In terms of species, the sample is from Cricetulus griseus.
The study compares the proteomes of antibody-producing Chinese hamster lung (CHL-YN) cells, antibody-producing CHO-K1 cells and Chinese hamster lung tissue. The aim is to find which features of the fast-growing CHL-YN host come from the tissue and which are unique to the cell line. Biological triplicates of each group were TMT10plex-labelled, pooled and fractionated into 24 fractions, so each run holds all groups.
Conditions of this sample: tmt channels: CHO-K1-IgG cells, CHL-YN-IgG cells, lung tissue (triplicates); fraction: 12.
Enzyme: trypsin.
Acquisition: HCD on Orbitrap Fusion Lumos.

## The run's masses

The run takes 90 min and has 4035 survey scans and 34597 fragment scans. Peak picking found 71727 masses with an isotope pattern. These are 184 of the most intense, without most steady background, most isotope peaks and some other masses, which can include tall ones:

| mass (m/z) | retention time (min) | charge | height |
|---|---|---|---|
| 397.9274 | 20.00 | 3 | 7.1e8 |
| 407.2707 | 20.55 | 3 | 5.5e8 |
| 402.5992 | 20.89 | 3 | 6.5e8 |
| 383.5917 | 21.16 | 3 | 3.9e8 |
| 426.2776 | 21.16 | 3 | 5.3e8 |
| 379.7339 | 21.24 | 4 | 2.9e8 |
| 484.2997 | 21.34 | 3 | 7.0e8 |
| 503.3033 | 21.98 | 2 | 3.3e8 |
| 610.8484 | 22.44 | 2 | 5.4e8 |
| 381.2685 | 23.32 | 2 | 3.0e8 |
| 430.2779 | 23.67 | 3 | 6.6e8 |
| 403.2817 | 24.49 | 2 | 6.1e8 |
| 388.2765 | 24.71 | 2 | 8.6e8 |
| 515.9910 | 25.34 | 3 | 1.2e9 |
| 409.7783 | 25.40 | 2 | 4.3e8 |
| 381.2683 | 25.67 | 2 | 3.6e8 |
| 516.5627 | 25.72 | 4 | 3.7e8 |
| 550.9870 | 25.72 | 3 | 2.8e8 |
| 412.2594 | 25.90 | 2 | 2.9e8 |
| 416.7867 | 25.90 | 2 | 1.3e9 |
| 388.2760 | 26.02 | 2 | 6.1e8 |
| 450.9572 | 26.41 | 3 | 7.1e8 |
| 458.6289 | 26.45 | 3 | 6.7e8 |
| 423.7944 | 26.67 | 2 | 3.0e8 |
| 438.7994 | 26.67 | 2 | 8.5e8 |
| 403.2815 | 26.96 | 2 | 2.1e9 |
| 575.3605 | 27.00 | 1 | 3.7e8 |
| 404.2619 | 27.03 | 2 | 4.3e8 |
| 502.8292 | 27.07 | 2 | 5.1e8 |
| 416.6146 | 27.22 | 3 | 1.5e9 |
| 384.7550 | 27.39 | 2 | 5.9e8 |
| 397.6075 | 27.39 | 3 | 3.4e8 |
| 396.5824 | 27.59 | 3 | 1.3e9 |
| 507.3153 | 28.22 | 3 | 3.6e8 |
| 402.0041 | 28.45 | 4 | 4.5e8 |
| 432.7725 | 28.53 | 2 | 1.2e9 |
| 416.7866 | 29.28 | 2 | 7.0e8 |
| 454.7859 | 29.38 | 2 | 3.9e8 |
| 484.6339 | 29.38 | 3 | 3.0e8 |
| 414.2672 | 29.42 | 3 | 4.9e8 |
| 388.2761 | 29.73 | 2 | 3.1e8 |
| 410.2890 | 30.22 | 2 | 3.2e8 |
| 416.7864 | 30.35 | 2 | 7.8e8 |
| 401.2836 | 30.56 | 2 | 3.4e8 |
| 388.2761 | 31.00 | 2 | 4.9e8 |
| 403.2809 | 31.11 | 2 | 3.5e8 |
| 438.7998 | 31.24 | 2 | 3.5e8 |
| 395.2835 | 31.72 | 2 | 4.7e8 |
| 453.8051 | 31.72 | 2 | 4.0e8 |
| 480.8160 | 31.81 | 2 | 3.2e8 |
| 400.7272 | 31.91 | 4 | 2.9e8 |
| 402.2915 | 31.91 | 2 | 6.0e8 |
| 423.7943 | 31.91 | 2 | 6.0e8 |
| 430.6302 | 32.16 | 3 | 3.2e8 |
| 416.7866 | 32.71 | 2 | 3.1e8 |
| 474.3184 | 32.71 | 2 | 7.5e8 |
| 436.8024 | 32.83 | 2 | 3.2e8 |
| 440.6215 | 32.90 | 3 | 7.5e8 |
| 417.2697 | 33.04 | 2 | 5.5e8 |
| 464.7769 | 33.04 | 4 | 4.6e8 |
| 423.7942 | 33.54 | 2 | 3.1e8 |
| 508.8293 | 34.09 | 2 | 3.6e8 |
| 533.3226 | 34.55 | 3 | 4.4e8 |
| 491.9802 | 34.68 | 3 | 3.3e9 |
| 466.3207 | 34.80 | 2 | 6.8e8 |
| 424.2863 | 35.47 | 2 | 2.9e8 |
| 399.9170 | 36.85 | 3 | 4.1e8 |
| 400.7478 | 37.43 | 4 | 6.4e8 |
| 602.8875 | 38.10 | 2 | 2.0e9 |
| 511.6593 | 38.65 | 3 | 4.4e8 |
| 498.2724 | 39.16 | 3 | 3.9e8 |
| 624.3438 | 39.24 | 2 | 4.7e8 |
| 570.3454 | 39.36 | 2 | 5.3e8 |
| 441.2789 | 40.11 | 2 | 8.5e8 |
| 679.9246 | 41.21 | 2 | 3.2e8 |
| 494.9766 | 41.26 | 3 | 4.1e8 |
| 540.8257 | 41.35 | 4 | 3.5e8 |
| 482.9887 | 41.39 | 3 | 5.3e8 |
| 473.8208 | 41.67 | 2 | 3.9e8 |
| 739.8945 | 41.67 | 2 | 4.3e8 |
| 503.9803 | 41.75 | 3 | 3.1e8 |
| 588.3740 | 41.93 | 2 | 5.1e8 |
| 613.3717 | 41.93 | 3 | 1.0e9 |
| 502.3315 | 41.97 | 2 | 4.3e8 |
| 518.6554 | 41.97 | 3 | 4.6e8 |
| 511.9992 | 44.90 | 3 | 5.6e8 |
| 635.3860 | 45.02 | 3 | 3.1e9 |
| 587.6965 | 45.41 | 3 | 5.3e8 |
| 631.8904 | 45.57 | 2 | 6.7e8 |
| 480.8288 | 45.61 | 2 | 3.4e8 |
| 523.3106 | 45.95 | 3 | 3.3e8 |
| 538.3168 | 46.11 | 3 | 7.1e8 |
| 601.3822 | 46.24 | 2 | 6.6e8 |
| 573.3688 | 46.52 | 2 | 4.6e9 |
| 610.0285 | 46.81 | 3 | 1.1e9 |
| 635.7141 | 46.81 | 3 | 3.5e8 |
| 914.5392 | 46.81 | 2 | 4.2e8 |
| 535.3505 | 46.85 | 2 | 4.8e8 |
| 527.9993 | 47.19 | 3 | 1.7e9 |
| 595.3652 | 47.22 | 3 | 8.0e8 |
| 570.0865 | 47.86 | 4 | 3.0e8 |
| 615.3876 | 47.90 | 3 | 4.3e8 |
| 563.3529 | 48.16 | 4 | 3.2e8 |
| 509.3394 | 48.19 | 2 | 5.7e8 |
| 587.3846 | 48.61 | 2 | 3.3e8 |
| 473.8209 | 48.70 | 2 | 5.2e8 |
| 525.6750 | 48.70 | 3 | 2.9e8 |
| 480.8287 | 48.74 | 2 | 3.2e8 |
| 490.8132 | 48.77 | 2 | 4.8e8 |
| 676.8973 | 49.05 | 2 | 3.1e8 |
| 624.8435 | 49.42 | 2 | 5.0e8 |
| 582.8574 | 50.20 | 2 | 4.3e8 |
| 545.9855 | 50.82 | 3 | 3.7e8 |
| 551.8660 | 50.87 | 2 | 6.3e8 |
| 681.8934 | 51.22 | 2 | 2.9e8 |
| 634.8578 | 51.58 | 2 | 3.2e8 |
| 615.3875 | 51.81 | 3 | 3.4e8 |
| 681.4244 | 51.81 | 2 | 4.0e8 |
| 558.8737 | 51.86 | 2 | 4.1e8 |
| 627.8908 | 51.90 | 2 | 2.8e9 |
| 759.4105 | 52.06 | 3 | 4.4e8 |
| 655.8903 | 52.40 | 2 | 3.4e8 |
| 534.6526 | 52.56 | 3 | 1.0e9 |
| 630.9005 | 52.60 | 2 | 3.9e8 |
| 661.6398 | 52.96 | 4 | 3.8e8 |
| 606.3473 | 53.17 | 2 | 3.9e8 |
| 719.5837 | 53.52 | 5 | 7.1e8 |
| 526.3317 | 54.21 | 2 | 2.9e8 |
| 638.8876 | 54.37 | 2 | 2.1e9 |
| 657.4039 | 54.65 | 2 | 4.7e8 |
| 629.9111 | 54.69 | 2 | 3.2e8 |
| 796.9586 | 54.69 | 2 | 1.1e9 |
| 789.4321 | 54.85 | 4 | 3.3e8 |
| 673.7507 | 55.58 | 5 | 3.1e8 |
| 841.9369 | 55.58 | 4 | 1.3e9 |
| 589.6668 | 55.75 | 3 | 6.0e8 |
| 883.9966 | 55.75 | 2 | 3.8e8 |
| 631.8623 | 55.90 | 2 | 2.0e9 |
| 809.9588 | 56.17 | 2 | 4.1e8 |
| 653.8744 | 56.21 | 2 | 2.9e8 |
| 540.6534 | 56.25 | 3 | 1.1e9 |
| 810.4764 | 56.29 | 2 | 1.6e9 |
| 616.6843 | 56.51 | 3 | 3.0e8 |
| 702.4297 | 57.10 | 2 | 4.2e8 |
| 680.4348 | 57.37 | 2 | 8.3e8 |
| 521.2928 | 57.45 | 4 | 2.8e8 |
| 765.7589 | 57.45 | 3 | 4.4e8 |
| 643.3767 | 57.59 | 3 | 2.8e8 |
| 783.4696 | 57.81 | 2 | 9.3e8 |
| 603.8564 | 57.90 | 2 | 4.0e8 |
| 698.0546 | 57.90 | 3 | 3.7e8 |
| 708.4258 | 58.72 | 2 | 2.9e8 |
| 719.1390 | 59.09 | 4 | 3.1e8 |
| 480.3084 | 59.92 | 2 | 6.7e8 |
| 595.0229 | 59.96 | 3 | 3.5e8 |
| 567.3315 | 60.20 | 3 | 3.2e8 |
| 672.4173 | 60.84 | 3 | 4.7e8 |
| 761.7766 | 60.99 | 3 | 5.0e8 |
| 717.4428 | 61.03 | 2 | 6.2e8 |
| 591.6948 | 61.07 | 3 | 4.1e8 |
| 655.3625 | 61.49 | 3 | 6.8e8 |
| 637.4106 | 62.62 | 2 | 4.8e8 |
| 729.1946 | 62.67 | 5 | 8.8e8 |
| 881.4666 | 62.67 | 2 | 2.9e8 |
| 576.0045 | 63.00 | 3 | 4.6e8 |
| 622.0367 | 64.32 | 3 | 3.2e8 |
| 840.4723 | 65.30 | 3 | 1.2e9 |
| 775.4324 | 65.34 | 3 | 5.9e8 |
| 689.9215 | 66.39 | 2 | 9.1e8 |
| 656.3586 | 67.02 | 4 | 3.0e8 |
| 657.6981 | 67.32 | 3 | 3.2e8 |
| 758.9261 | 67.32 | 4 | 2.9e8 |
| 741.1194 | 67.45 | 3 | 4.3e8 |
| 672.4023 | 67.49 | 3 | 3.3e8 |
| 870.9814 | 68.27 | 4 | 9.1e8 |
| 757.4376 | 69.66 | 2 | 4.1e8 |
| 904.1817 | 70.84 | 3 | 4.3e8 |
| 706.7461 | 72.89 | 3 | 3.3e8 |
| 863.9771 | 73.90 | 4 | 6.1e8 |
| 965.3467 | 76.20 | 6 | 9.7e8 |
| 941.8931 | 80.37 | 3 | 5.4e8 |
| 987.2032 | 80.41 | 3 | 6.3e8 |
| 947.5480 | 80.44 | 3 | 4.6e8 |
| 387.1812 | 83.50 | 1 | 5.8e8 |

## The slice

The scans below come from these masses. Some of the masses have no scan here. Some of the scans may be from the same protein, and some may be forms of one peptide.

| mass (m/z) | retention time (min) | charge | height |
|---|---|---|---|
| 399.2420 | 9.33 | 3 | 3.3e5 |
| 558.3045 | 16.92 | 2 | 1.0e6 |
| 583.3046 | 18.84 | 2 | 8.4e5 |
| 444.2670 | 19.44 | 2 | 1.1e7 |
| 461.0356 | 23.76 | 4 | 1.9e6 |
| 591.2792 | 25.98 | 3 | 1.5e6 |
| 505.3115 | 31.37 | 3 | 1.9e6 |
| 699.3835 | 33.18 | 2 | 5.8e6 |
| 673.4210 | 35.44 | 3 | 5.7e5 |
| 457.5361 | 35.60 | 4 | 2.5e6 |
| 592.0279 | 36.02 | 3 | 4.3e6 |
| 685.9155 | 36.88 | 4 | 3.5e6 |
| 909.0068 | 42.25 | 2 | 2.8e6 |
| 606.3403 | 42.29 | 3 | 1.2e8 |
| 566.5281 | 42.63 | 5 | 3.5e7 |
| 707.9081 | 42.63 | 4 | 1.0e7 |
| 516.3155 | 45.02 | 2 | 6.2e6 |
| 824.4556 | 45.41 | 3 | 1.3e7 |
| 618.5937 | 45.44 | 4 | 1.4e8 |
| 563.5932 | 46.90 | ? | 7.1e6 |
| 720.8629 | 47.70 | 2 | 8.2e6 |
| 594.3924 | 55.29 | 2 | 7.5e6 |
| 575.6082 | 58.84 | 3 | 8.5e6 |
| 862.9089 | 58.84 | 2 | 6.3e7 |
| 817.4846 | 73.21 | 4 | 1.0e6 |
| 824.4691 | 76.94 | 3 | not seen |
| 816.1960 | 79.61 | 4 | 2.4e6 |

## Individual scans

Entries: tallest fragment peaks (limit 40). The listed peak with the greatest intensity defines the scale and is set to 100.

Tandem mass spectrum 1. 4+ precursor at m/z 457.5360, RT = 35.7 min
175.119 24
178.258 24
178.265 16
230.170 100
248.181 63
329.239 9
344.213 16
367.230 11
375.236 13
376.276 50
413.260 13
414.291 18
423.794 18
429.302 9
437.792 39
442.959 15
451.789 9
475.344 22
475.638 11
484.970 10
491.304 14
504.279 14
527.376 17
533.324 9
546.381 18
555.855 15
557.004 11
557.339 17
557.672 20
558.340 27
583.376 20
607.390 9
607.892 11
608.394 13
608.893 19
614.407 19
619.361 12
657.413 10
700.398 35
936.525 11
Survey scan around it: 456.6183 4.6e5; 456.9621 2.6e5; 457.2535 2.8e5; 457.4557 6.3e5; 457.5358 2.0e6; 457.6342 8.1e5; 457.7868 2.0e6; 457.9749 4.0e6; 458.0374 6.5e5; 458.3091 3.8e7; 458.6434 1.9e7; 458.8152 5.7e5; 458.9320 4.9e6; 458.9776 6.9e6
Best candidate: [TMT6plex]-VTSK[TMT6plex]PRPVELSR
Certainty: 0.99
Identified fragments: 175.119 is y1, 230.170 is cleaved tag, 329.239 is b1, 375.236 is y3, 437.792 is b4++, 484.970 is b9+++, 504.279 is y4, 555.855 is b6-NH3++, 700.398 is y6, 936.525 is y8-NH3

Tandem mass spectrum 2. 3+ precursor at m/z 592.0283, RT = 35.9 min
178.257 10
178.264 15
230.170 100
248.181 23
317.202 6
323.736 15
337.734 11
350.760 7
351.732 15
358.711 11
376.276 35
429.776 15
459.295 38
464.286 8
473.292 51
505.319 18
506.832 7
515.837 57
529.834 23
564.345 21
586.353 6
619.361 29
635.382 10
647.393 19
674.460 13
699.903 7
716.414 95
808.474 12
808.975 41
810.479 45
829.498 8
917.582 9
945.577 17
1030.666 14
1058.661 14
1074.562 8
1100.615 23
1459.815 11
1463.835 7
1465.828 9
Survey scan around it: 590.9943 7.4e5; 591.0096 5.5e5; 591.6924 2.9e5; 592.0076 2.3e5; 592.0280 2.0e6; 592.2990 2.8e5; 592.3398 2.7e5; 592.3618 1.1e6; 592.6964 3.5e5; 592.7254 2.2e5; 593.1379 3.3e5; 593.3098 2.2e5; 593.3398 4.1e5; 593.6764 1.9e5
Best candidate: [TMT6plex]-SK[TMT6plex]PSSLPNEK[TMT6plex]
Certainty: 0.99
Identified fragments: 230.170 is cleaved tag, 317.202 is b1, 337.734 is b2++, 358.711 is y4++, 376.276 is y1, 429.776 is b4++, 464.286 is b5-H2O++, 473.292 is b5++, 505.319 is y2, 529.834 is b6++, 586.353 is precursor-NH3+++, 619.361 is y3, 635.382 is b8++, 674.460 is b2, 699.903 is b9++, 716.414 is y4, 829.498 is y5, 917.582 is a5, 945.577 is b5, 1030.666 is a6, 1058.661 is b6, 1100.615 is y8

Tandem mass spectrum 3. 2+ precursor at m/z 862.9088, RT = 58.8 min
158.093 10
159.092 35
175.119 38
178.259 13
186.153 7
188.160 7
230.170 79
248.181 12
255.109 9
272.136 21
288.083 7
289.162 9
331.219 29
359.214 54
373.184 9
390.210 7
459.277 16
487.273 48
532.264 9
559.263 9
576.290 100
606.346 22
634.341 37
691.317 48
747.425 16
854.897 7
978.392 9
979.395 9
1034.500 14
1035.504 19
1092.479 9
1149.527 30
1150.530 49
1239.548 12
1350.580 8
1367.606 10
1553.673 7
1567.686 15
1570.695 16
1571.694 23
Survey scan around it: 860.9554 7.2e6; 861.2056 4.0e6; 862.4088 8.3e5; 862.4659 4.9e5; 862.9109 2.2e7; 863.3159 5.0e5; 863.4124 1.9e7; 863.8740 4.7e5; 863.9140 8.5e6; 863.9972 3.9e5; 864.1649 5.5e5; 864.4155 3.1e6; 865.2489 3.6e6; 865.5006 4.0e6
Best candidate: [TMT6plex]-EQFLDGDDWTNR
Certainty: 0.99
Identified fragments: 158.093 is y1-NH3, 159.092 is imm W, 175.119 is y1, 230.170 is cleaved tag, 272.136 is y2-NH3, 288.083 is internal DGD, 289.162 is y2, 331.219 is a1, 359.214 is b1, 373.184 is y3-NH3, 390.210 is y3, 459.277 is a2, 487.273 is b2, 559.263 is y4-NH3, 576.290 is y4, 606.346 is a3, 634.341 is b3, 691.317 is y5, 747.425 is b4, 978.392 is y8, 979.395 is y8 M+1, 1034.500 is b7, 1149.527 is b8

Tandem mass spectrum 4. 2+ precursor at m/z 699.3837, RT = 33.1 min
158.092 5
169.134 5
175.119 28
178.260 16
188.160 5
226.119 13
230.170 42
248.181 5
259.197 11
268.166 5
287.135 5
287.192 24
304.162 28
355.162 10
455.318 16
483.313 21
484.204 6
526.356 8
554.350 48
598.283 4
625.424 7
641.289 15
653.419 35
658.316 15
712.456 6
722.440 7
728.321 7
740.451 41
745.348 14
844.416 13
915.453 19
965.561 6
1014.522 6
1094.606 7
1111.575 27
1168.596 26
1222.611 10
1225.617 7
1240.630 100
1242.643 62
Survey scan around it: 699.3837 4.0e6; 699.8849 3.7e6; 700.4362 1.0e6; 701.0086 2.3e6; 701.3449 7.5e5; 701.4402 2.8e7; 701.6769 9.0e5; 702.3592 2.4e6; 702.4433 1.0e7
Best candidate: [TMT6plex]-GPVAVSPQEER
Certainty: 0.99
Identified fragments: 158.092 is y1-NH3, 175.119 is y1, 226.119 is internal PQ, 230.170 is cleaved tag, 259.197 is a1, 268.166 is internal PVA, 287.135 is y2-NH3, 287.192 is b1, 304.162 is y2, 355.162 is internal PQE, 455.318 is a3, 483.313 is b3, 484.204 is internal PQEE, 526.356 is a4, 554.350 is b4, 625.424 is a5, 641.289 is y5-NH3, 653.419 is b5, 658.316 is y5, 712.456 is a6, 722.440 is b6-H2O, 728.321 is y6-NH3, 740.451 is b6, 745.348 is y6, 844.416 is y7, 915.453 is y8, 965.561 is b8, 1014.522 is y9, 1094.606 is b9, 1111.575 is y10

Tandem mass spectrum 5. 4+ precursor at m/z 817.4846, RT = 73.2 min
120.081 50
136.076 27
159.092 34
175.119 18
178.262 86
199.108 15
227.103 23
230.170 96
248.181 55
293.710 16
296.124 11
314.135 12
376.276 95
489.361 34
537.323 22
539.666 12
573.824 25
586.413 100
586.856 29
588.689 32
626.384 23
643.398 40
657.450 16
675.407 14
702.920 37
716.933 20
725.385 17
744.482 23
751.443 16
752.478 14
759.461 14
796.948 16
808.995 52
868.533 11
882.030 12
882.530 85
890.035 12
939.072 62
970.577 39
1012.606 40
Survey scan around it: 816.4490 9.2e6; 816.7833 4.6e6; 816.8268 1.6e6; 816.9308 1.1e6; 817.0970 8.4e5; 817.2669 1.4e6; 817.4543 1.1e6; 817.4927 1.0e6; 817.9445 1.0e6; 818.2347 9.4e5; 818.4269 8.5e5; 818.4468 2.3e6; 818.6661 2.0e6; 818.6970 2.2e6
Best candidate: unknown

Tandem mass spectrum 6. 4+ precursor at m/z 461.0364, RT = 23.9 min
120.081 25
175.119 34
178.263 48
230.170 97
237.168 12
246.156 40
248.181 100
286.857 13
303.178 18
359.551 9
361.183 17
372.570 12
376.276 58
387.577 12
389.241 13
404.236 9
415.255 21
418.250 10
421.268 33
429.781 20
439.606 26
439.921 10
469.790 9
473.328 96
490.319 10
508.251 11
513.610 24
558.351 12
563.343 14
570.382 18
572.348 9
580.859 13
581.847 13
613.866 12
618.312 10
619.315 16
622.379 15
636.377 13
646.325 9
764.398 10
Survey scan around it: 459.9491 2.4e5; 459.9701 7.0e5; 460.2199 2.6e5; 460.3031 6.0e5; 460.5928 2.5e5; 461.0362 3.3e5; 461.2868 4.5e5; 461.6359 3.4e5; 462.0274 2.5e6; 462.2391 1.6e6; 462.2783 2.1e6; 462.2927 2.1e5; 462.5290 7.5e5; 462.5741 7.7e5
Best candidate: [TMT6plex]-K[TMT6plex]RDPSTQPPK[TMT6plex]
Certainty: 0.75
Identified fragments: 230.170 is cleaved tag, 237.168 is y2++, 286.857 is b3+++, 376.276 is y1, 421.268 is b3-NH3++, 429.781 is b3++, 469.790 is b4-NH3++, 473.328 is y2, 563.343 is b6-H2O++, 570.382 is y3, 572.348 is b6++, 636.377 is b7++

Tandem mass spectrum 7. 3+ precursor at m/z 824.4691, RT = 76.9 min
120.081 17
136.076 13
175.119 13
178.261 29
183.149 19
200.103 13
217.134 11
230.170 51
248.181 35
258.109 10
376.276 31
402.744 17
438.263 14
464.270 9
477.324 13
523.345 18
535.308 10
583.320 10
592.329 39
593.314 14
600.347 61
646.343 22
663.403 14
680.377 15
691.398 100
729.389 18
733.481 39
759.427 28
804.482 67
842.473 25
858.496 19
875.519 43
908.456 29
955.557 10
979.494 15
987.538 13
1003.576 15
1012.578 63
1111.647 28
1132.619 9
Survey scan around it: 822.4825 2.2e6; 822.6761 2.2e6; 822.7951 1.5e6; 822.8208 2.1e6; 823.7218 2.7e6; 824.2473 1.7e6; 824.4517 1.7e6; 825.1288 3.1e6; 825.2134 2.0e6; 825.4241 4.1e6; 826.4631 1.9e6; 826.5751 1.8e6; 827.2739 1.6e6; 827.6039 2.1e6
Best candidate: [TMT6plex]-YAAGVLAQENLVGLLEPINTR via the M+1 peak
Certainty: 0.99
Identified fragments: 136.076 is imm Y, 175.119 is y1, 200.103 is internal AQ, 230.170 is cleaved tag, 258.109 is internal QE, 464.270 is b2, 535.308 is b3, 583.320 is y5-NH3, 592.329 is b4, 600.347 is y5, 663.403 is a5, 691.398 is b5, 729.389 is y6, 804.482 is b6, 842.473 is y7, 875.519 is b7, 955.557 is y8, 1003.576 is b8, 1012.578 is y9, 1111.647 is y10, 1132.619 is b9

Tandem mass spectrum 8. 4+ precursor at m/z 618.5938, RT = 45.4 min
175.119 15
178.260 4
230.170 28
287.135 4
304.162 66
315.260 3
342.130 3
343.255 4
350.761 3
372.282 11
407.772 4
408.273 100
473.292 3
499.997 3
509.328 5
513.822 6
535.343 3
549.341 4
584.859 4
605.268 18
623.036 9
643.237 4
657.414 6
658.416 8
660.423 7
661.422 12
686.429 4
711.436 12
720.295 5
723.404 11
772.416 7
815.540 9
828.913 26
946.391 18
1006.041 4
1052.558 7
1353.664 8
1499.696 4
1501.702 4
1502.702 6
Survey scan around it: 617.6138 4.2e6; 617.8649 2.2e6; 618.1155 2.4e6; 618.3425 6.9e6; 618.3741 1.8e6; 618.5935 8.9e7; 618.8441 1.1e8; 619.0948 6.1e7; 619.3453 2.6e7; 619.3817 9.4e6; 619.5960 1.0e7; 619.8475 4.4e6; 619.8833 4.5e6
Best candidate: [TMT6plex]-IK[TMT6plex]DPNAAK[TMT6plex]PEDWDER
Certainty: 0.99
Identified fragments: 175.119 is y1, 230.170 is cleaved tag, 287.135 is y2-NH3, 304.162 is y2, 315.260 is a1, 342.130 is internal PED, 343.255 is b1, 350.761 is b2++, 408.273 is b3++, 473.292 is internal K[TMT6plex]D, 509.328 is b8+++, 513.822 is b5++, 549.341 is b6++, 584.859 is b7++, 605.268 is y4, 623.036 is b11+++, 643.237 is internal PEDWD, 711.436 is internal PNAAK[TMT6plex], 720.295 is y5, 723.404 is b13+++, 815.540 is b3, 828.913 is y12++, 946.391 is y7

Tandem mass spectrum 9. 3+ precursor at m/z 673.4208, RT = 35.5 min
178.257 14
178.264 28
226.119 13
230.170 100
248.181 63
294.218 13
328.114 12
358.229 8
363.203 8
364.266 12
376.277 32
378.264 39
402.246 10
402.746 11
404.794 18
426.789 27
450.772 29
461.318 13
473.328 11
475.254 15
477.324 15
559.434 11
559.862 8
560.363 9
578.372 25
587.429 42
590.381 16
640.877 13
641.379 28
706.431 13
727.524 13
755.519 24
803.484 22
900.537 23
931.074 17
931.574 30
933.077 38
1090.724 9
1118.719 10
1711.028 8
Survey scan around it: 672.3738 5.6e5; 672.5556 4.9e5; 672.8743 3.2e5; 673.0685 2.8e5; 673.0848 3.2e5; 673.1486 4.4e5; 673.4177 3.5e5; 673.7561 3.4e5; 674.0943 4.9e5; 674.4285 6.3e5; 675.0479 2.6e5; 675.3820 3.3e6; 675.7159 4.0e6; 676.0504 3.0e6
Best candidate: [TMT6plex]-K[TMT6plex]PAPPPAPPQTTK[TMT6plex] via the M+1 peak
Certainty: 0.99
Identified fragments: 226.119 is internal PQ, 230.170 is cleaved tag, 294.218 is b1++, 363.203 is internal PAPP, 376.277 is y1, 378.264 is b3++, 402.246 is y5++, 402.746 is y5++ M+1, 426.789 is b4++, 450.772 is y6++, 477.324 is y2, 559.434 is a1, 560.363 is y3-H2O, 578.372 is y3, 587.429 is b1, 706.431 is y4, 727.524 is a3, 755.519 is b3, 803.484 is y5, 900.537 is y6

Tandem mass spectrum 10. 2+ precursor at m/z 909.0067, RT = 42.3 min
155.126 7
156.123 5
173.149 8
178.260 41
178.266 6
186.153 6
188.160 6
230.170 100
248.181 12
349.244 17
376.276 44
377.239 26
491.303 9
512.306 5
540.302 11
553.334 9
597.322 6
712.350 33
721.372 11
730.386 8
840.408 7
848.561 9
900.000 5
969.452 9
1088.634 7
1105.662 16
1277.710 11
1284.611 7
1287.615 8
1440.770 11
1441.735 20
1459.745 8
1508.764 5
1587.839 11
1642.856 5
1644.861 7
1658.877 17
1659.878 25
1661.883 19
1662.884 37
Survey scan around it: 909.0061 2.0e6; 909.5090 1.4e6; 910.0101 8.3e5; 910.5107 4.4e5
Best candidate: [TMT6plex]-FYGDQEK[TMT6plex]DK[TMT6plex]
Certainty: 0.99
Identified fragments: 230.170 is cleaved tag, 349.244 is a1, 376.276 is y1, 377.239 is b1, 491.303 is y2, 512.306 is a2, 540.302 is b2, 553.334 is y5++, 597.322 is b3, 712.350 is b4, 721.372 is b8++, 840.408 is b5, 848.561 is y3, 900.000 is precursor-H2O++, 969.452 is b6, 1088.634 is y5-NH3, 1105.662 is y5, 1277.710 is y7, 1440.770 is y8, 1441.735 is b8

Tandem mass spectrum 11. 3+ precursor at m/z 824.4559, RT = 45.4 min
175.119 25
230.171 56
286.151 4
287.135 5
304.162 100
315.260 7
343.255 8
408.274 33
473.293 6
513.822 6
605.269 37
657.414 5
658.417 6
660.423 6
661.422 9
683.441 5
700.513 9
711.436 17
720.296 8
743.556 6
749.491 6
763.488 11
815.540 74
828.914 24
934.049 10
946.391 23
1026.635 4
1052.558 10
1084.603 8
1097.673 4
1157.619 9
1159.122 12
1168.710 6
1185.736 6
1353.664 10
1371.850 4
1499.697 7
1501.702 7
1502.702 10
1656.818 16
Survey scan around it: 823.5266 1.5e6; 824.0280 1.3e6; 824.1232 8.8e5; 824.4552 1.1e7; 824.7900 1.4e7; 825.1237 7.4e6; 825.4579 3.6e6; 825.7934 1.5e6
The same neutral mass as scan 8, at another charge and at about the same time. The peaks in common include scan 8's b3++, b5++, y1, y2, y4, y5, y7 and y12++.
Best candidate: [TMT6plex]-IK[TMT6plex]DPNAAK[TMT6plex]PEDWDER
Certainty: 0.99
Identified fragments: 175.119 is y1, 230.171 is cleaved tag, 286.151 is y2-H2O, 287.135 is y2-NH3, 304.162 is y2, 315.260 is a1, 343.255 is b1, 408.274 is b3++, 473.293 is internal K[TMT6plex]D, 513.822 is b5++, 605.269 is y4, 700.513 is b2, 711.436 is internal PNAAK[TMT6plex], 720.296 is y5, 763.488 is b8++, 815.540 is b3, 828.914 is y12++, 934.049 is b11++, 946.391 is y7, 1026.635 is b5, 1084.603 is b13++, 1097.673 is b6, 1168.710 is b7, 1656.818 is y12

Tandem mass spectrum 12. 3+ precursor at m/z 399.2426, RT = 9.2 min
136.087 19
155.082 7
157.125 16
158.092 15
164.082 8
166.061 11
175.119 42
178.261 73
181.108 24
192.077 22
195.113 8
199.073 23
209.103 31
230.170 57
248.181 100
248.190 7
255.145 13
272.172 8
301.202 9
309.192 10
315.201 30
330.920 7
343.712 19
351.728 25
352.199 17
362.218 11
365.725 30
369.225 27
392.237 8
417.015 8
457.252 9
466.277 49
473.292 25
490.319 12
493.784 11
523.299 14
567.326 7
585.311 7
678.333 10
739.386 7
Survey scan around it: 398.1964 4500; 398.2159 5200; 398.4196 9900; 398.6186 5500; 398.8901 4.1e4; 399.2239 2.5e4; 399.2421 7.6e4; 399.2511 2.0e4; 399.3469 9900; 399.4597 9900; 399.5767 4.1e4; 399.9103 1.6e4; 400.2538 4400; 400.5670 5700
Best candidate: [TMT6plex]-KDRTPPPR
Certainty: 0.90
Identified fragments: 158.092 is y1-NH3, 175.119 is y1, 230.170 is cleaved tag, 255.145 is y2-NH3, 272.172 is y2, 315.201 is b3++, 352.199 is y3-NH3, 362.218 is y6++, 365.725 is b4++, 369.225 is y3, 466.277 is y4, 473.292 is b2, 567.326 is y5

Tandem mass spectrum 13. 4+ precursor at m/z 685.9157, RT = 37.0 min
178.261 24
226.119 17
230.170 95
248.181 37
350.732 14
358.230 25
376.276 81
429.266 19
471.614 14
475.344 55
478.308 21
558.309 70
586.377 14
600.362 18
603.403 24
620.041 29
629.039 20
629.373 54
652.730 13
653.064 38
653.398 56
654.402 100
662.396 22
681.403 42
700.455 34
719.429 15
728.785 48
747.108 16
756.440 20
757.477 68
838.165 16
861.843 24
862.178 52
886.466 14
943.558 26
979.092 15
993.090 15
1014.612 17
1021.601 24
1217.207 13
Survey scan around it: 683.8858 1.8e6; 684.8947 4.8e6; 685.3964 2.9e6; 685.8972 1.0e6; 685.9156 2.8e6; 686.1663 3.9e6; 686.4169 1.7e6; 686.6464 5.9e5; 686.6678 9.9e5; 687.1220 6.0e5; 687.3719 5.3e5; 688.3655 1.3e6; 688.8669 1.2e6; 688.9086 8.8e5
Best candidate: [TMT6plex]-QAEPPK[TMT6plex]K[TMT6plex]ETTSVGPQVK[TMT6plex]
Certainty: 0.99
Identified fragments: 230.170 is cleaved tag, 350.732 is y4++, 358.230 is b1, 376.276 is y1, 429.266 is b2, 475.344 is y2, 558.309 is b3, 586.377 is y3-NH3, 603.403 is y3, 629.039 is b11+++, 700.455 is y4, 757.477 is y5

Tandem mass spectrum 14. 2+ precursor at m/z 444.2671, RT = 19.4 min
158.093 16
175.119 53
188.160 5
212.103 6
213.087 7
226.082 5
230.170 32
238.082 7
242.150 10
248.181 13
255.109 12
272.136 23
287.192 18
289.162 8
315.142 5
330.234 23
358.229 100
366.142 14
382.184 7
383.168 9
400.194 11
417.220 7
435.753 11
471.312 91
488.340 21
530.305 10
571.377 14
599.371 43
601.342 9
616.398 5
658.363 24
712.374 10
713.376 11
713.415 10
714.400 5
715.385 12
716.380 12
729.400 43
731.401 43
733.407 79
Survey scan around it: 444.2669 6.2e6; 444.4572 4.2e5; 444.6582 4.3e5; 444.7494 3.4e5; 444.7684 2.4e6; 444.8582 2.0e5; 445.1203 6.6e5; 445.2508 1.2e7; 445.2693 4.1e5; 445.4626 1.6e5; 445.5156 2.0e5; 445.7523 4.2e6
Best candidate: [TMT6plex]-GLAQGGR
Certainty: 0.70
Other contenders: [TMT6plex]-GALQGGR (prob. 0.15)
Identified fragments for the leading candidate: 158.093 is y1-NH3, 175.119 is y1, 230.170 is cleaved tag, 272.136 is y3-NH3, 287.192 is b1, 289.162 is y3, 400.194 is y4-NH3, 417.220 is y4, 435.753 is precursor-NH3++, 471.312 is b3, 571.377 is a4, 599.371 is b4, 601.342 is y6, 713.415 is b6

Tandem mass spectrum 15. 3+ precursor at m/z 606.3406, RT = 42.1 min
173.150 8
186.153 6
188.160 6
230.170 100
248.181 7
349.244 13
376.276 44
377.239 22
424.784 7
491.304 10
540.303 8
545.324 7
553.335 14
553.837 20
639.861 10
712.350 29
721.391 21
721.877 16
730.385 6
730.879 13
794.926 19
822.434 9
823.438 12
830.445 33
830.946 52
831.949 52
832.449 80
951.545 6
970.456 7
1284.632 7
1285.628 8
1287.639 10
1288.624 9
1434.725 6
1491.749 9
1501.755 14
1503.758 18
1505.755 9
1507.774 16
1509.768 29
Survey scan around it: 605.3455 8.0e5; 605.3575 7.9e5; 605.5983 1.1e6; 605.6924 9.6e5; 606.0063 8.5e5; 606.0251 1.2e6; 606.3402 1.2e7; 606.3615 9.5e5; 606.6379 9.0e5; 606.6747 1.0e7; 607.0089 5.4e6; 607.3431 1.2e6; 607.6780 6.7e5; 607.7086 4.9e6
The same neutral mass as scan 10, at another charge and at about the same time. Shared peaks include that scan's b1, b2, b4, y1, y2 and y5++.
Best candidate: [TMT6plex]-FYGDQEK[TMT6plex]DK[TMT6plex]
Certainty: 0.99
Identified fragments: 230.170 is cleaved tag, 349.244 is a1, 376.276 is y1, 377.239 is b1, 424.784 is y3++, 491.304 is y2, 540.303 is b2, 553.335 is y5++, 712.350 is b4

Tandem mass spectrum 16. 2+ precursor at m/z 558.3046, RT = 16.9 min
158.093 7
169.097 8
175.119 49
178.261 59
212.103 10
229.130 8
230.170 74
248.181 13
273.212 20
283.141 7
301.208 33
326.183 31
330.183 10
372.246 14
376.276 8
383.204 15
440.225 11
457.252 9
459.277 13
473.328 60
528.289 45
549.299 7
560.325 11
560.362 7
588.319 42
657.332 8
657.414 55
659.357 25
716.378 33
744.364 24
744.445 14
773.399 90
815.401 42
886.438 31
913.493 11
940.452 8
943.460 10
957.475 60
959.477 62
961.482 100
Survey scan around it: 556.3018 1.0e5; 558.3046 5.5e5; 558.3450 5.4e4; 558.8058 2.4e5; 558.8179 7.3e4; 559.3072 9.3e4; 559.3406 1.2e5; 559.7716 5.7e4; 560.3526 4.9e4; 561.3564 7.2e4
Best candidate: [TMT6plex]-AASEAGGPAR
Certainty: 0.99
Identified fragments: 158.093 is y1-NH3, 169.097 is internal PA, 175.119 is y1, 212.103 is internal GGP, 229.130 is y5++, 230.170 is cleaved tag, 273.212 is a1, 283.141 is internal AGGP, 301.208 is b1, 326.183 is y3-NH3, 372.246 is b2, 383.204 is y4-NH3, 440.225 is y5-NH3, 457.252 is y5, 459.277 is b3, 528.289 is y6, 549.299 is precursor-H2O++, 560.325 is a4, 588.319 is b4, 657.332 is y7, 659.357 is b5, 716.378 is b6, 744.364 is y8, 773.399 is b7, 815.401 is y9

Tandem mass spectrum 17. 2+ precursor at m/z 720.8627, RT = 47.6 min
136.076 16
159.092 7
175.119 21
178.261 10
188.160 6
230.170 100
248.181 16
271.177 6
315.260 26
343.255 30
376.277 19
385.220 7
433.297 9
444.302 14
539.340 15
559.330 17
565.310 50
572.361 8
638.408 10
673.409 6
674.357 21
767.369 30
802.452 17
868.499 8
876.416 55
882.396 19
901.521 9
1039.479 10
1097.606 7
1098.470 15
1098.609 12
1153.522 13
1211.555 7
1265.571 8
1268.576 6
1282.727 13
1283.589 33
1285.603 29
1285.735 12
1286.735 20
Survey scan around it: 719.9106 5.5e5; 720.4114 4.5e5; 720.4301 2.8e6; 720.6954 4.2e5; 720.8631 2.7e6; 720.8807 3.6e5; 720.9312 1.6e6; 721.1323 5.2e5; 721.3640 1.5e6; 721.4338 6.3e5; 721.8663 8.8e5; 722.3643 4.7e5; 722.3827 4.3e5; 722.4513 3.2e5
Best candidate: [TMT6plex]-LTDDSDYNLR
Certainty: 0.99
Identified fragments: 136.076 is imm Y, 175.119 is y1, 230.170 is cleaved tag, 271.177 is y2-NH3, 315.260 is a1, 343.255 is b1, 385.220 is y3-NH3, 444.302 is b2, 559.330 is b3, 565.310 is y4, 674.357 is b4, 767.369 is y6, 876.416 is b6, 882.396 is y7, 1039.479 is b7, 1098.470 is y9, 1153.522 is b8
Looks chimeric with: [TMT6plex]-LTQTEVYK[TMT6plex]/2 at m/z 720.43, with 376.277 is y1, 539.340 is y2, 572.361 is b3, 638.408 is y3, 673.409 is b4, 802.452 is b5, 868.499 is y5, 901.521 is b6, 1097.606 is y7

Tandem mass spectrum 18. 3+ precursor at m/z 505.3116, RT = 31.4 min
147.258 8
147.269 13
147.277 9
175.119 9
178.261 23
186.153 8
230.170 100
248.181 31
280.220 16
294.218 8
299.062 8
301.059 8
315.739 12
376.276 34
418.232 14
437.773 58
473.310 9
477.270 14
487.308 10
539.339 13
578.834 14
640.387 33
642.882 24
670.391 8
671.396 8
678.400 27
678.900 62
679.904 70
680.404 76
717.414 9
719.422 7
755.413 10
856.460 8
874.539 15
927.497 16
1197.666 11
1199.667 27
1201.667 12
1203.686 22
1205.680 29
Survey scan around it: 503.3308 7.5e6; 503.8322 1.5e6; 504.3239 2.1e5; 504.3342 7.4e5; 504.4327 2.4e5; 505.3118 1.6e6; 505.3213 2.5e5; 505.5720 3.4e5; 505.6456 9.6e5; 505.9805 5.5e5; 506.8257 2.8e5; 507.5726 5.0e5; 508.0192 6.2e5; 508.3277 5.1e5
Best candidate: [TMT6plex]-K[TMT6plex]ATDTYK[TMT6plex]
Certainty: 0.99
Identified fragments: 230.170 is cleaved tag, 294.218 is b1++, 376.276 is y1, 437.773 is b4++, 539.339 is y2, 640.387 is y3, 755.413 is y4, 856.460 is y5, 874.539 is b4, 927.497 is y6

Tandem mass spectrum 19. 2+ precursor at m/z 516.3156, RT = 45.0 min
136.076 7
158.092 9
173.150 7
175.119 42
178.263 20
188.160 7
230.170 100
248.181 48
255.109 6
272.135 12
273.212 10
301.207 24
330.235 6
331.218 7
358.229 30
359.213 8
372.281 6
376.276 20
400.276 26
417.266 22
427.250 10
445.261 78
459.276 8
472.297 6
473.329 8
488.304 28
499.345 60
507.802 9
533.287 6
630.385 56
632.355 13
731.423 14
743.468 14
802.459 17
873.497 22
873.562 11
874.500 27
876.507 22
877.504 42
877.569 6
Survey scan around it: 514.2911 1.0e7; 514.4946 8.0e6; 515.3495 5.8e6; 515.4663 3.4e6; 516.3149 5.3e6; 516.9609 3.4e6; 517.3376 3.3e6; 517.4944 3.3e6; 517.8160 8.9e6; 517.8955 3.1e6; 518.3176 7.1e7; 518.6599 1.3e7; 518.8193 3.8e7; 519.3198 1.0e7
Best candidate: [TMT6plex]-AVVMLNR
Certainty: 0.99
Identified fragments: 158.092 is y1-NH3, 175.119 is y1, 230.170 is cleaved tag, 272.135 is y2-NH3, 273.212 is a1, 301.207 is b1, 372.281 is a2, 400.276 is b2, 499.345 is b3, 507.802 is precursor-NH3++, 533.287 is y4, 630.385 is b4, 632.355 is y5, 731.423 is y6, 743.468 is b5

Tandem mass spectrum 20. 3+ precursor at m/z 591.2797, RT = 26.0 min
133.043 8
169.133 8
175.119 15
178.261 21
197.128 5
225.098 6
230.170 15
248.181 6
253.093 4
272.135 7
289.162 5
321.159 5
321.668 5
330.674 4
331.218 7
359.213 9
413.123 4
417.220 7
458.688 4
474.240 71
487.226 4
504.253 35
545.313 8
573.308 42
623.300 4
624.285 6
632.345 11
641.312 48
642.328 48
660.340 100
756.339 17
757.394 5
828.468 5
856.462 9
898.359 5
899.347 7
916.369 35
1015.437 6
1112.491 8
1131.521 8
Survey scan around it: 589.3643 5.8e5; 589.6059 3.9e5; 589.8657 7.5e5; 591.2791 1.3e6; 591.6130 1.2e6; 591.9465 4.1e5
Best candidate: [TMT6plex]-EDVSPVC[Carbamidomethyl]DHSQNR
Certainty: 0.99
Identified fragments: 133.043 is imm C(cam), 169.133 is internal PV-CO, 175.119 is y1, 197.128 is internal PV, 225.098 is internal HS, 230.170 is cleaved tag, 253.093 is internal DH, 272.135 is y2-NH3, 289.162 is y2, 321.159 is y5++, 331.218 is a1, 359.213 is b1, 413.123 is internal C[Carbamidomethyl]DH, 417.220 is y3, 458.688 is y7++, 474.240 is b2, 487.226 is y4-NH3, 504.253 is y4, 545.313 is a3, 573.308 is b3, 623.300 is y5-H2O, 624.285 is y5-NH3, 632.345 is a4, 641.312 is y5, 642.328 is b4-H2O, 660.340 is b4, 756.339 is y6, 757.394 is b5, 828.468 is a6, 856.462 is b6, 898.359 is y7-H2O, 899.347 is y7-NH3, 916.369 is y7, 1015.437 is y8, 1112.491 is y9, 1131.521 is b8

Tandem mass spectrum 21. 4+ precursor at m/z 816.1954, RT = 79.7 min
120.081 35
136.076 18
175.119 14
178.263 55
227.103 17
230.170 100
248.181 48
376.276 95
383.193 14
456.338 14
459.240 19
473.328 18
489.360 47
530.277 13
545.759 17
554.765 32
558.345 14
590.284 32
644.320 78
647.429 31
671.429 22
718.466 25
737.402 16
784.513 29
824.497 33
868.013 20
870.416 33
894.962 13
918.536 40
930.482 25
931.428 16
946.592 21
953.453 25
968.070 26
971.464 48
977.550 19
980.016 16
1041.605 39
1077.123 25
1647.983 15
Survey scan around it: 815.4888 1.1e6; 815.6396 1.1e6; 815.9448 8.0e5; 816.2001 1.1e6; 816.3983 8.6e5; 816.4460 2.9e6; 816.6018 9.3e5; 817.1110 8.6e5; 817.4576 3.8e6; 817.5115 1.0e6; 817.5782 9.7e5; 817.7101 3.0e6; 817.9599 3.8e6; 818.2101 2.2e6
Best candidate: [TMT6plex]-TNILLLGDSMGDLTM[Oxidation]ADGVPGVQN[Deamidated]ILK[TMT6plex] via the M+1 peak
Certainty: 0.40
Other contenders: [TMT6plex]-TNILLLGDSMGDLTM[Oxidation]ADGVPGVQ[Deamidated]NILK[TMT6plex] via the M+1 peak (prob. 0.15); [TMT6plex]-LNTLEK[TMT6plex]SSPTHRATAPQTQHVSPM[Oxidation]R (prob. 0.10)
Identified fragments for the leading candidate: 230.170 is cleaved tag, 376.276 is y1, 489.360 is y2, 558.345 is b3, 671.429 is b4, 784.513 is b5

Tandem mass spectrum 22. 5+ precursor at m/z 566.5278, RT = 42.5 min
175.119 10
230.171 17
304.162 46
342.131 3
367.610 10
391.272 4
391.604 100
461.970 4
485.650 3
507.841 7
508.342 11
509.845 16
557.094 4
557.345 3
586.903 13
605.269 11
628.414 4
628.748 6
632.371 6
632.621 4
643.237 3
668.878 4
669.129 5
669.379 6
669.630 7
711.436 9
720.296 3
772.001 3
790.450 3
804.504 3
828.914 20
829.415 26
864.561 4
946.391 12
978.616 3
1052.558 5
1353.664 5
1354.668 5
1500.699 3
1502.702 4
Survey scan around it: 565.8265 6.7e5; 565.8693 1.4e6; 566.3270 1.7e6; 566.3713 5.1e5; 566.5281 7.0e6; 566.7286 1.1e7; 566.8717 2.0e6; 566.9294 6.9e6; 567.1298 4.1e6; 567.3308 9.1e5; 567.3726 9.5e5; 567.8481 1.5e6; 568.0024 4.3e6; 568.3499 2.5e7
Against scan 8, this peptide measures about 357.26 Da heavier. Shared peaks include scan 8's y1, y2, y4, y5, y7 and y12++. Shifted by that mass, divided by the ion's charge: scan 8's b3++ to 586.903 (b4++ here), b8+++ to 628.414 (b9+++ here).
Best candidate: [TMT6plex]-K[TMT6plex]IK[TMT6plex]DPNAAK[TMT6plex]PEDWDER
Certainty: 0.99
Identified fragments: 175.119 is y1, 230.171 is cleaved tag, 304.162 is y2, 342.131 is internal PED, 391.604 is b4+++, 461.970 is b6+++, 485.650 is b7+++, 586.903 is b4++, 605.269 is y4, 628.414 is b9+++, 628.748 is b9+++ M+1, 643.237 is internal PEDWD, 711.436 is internal PNAAK[TMT6plex], 720.296 is y5, 828.914 is y12++, 829.415 is y12++ M+1, 946.391 is y7

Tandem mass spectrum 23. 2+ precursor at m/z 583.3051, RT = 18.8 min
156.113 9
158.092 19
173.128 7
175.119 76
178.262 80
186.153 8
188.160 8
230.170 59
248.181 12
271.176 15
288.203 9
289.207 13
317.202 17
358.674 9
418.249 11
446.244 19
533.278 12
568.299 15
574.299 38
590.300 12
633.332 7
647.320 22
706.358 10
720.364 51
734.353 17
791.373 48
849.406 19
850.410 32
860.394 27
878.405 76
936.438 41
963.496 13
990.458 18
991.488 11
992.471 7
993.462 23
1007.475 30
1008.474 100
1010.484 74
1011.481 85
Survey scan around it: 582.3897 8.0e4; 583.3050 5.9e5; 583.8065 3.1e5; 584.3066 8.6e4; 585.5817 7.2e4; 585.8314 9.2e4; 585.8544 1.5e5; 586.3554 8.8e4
Best candidate: [TMT6plex]-SESGGSGSLR
Certainty: 0.99
Identified fragments: 158.092 is y1-NH3, 175.119 is y1, 230.170 is cleaved tag, 271.176 is y2-NH3, 288.203 is y2, 289.207 is a1, 317.202 is b1, 418.249 is a2, 446.244 is b2, 533.278 is b3, 574.299 is precursor-H2O++, 590.300 is b4, 633.332 is y7, 647.320 is b5, 706.358 is a6, 720.364 is y8, 734.353 is b6, 791.373 is b7, 849.406 is y9, 850.410 is a8, 860.394 is b8-H2O, 878.405 is b8, 963.496 is a9, 991.488 is b9

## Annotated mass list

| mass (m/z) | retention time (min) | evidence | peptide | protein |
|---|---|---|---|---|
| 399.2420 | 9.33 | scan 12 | [TMT6plex]-KDRTPPPR | 40S ribosomal protein S26 (G3H6W7) |
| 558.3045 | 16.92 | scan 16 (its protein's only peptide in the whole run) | [TMT6plex]-AASEAGGPAR | Irs1 (rests on one peptide) |
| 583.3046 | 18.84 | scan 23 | [TMT6plex]-SESGGSGSLR | Fcho2 |
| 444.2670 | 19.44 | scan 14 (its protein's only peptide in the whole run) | [TMT6plex]-GLAQGGR (uncertain) | ATP binding cassette subfamily G member 1 (A0A8C2MNA4), if the peptide is right (rests on one peptide) |
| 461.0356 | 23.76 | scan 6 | [TMT6plex]-K[TMT6plex]RDPSTQPPK[TMT6plex] (uncertain) | Zc3h18, if the peptide is right |
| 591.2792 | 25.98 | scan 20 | [TMT6plex]-EDVSPVC[Carbamidomethyl]DHSQNR | Ptpn2 |
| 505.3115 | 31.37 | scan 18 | [TMT6plex]-K[TMT6plex]ATDTYK[TMT6plex] | Fcho2 |
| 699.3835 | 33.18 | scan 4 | [TMT6plex]-GPVAVSPQEER | Akap5 |
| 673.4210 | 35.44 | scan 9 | [TMT6plex]-K[TMT6plex]PAPPPAPPQTTK[TMT6plex] via the M+1 peak | Zc3h18 |
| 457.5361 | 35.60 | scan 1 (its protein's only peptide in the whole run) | [TMT6plex]-VTSK[TMT6plex]PRPVELSR | Slx9 (rests on one peptide) |
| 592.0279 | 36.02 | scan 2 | [TMT6plex]-SK[TMT6plex]PSSLPNEK[TMT6plex] | Fcho2 |
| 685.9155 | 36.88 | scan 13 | [TMT6plex]-QAEPPK[TMT6plex]K[TMT6plex]ETTSVGPQVK[TMT6plex] | Zc3h18 |
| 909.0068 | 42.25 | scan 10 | [TMT6plex]-FYGDQEK[TMT6plex]DK[TMT6plex] | CALR |
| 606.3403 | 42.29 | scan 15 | [TMT6plex]-FYGDQEK[TMT6plex]DK[TMT6plex] | CALR |
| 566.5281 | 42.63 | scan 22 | [TMT6plex]-K[TMT6plex]IK[TMT6plex]DPNAAK[TMT6plex]PEDWDER | a variant or close relative of CALR |
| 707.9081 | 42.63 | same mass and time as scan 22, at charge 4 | [TMT6plex]-K[TMT6plex]IK[TMT6plex]DPNAAK[TMT6plex]PEDWDER | a variant or close relative of CALR |
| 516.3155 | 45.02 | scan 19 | [TMT6plex]-AVVMLNR | Ptpn2 |
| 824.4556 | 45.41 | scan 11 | [TMT6plex]-IK[TMT6plex]DPNAAK[TMT6plex]PEDWDER | a variant or close relative of CALR |
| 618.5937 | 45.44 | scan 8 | [TMT6plex]-IK[TMT6plex]DPNAAK[TMT6plex]PEDWDER | a variant or close relative of CALR |
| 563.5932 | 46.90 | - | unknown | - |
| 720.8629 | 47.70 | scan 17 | [TMT6plex]-LTDDSDYNLR | Akap5 |
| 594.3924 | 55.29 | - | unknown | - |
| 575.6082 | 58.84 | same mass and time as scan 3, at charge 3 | [TMT6plex]-EQFLDGDDWTNR | CALR |
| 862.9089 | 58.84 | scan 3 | [TMT6plex]-EQFLDGDDWTNR | CALR |
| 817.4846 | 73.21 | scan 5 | unknown | - |
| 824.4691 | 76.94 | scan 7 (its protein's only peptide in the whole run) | [TMT6plex]-YAAGVLAQENLVGLLEPINTR via the M+1 peak | Hyi (rests on one peptide) |
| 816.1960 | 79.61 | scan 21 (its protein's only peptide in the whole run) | [TMT6plex]-TNILLLGDSMGDLTM[Oxidation]ADGVPGVQN[Deamidated]ILK[TMT6plex] via the M+1 peak (only a guess) | Nt5c3b, if the peptide is right (rests on one peptide) |

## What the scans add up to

- Scans 2, 18 and 23: 3 peptides of F-BAR domain only protein 2 (Fcho2, A0A8C2M2G0). These scans cover residues 172-178, 410-419 and 746-755 of its 811 residues.
- Scans 3, 8, 10, 11, 15 and 22: 4 peptides of Calreticulin (CALR, Q8K3H7) or of its close relatives.
- Scans 4 and 17: 2 peptides of A-kinase anchor protein 5 isoform X1 (Akap5, A0A9J7GZ56). These scans cover residues 24-34 and 145-154 of its 682 residues.
- Scans 9 and 13: 2 peptides of Zinc finger CCCH domain-containing protein 18 isoform X1 (Zc3h18, A0A9J7FTE6). These scans cover residues 580-596 and 725-737 of its 1038 residues. Scan 6 may belong here too.
- Scans 19 and 20: 2 peptides of Tyrosine-protein phosphatase non-receptor type (Ptpn2, A0A9J7FEZ5). These scans cover residues 108-114 and 295-307 of its 406 residues.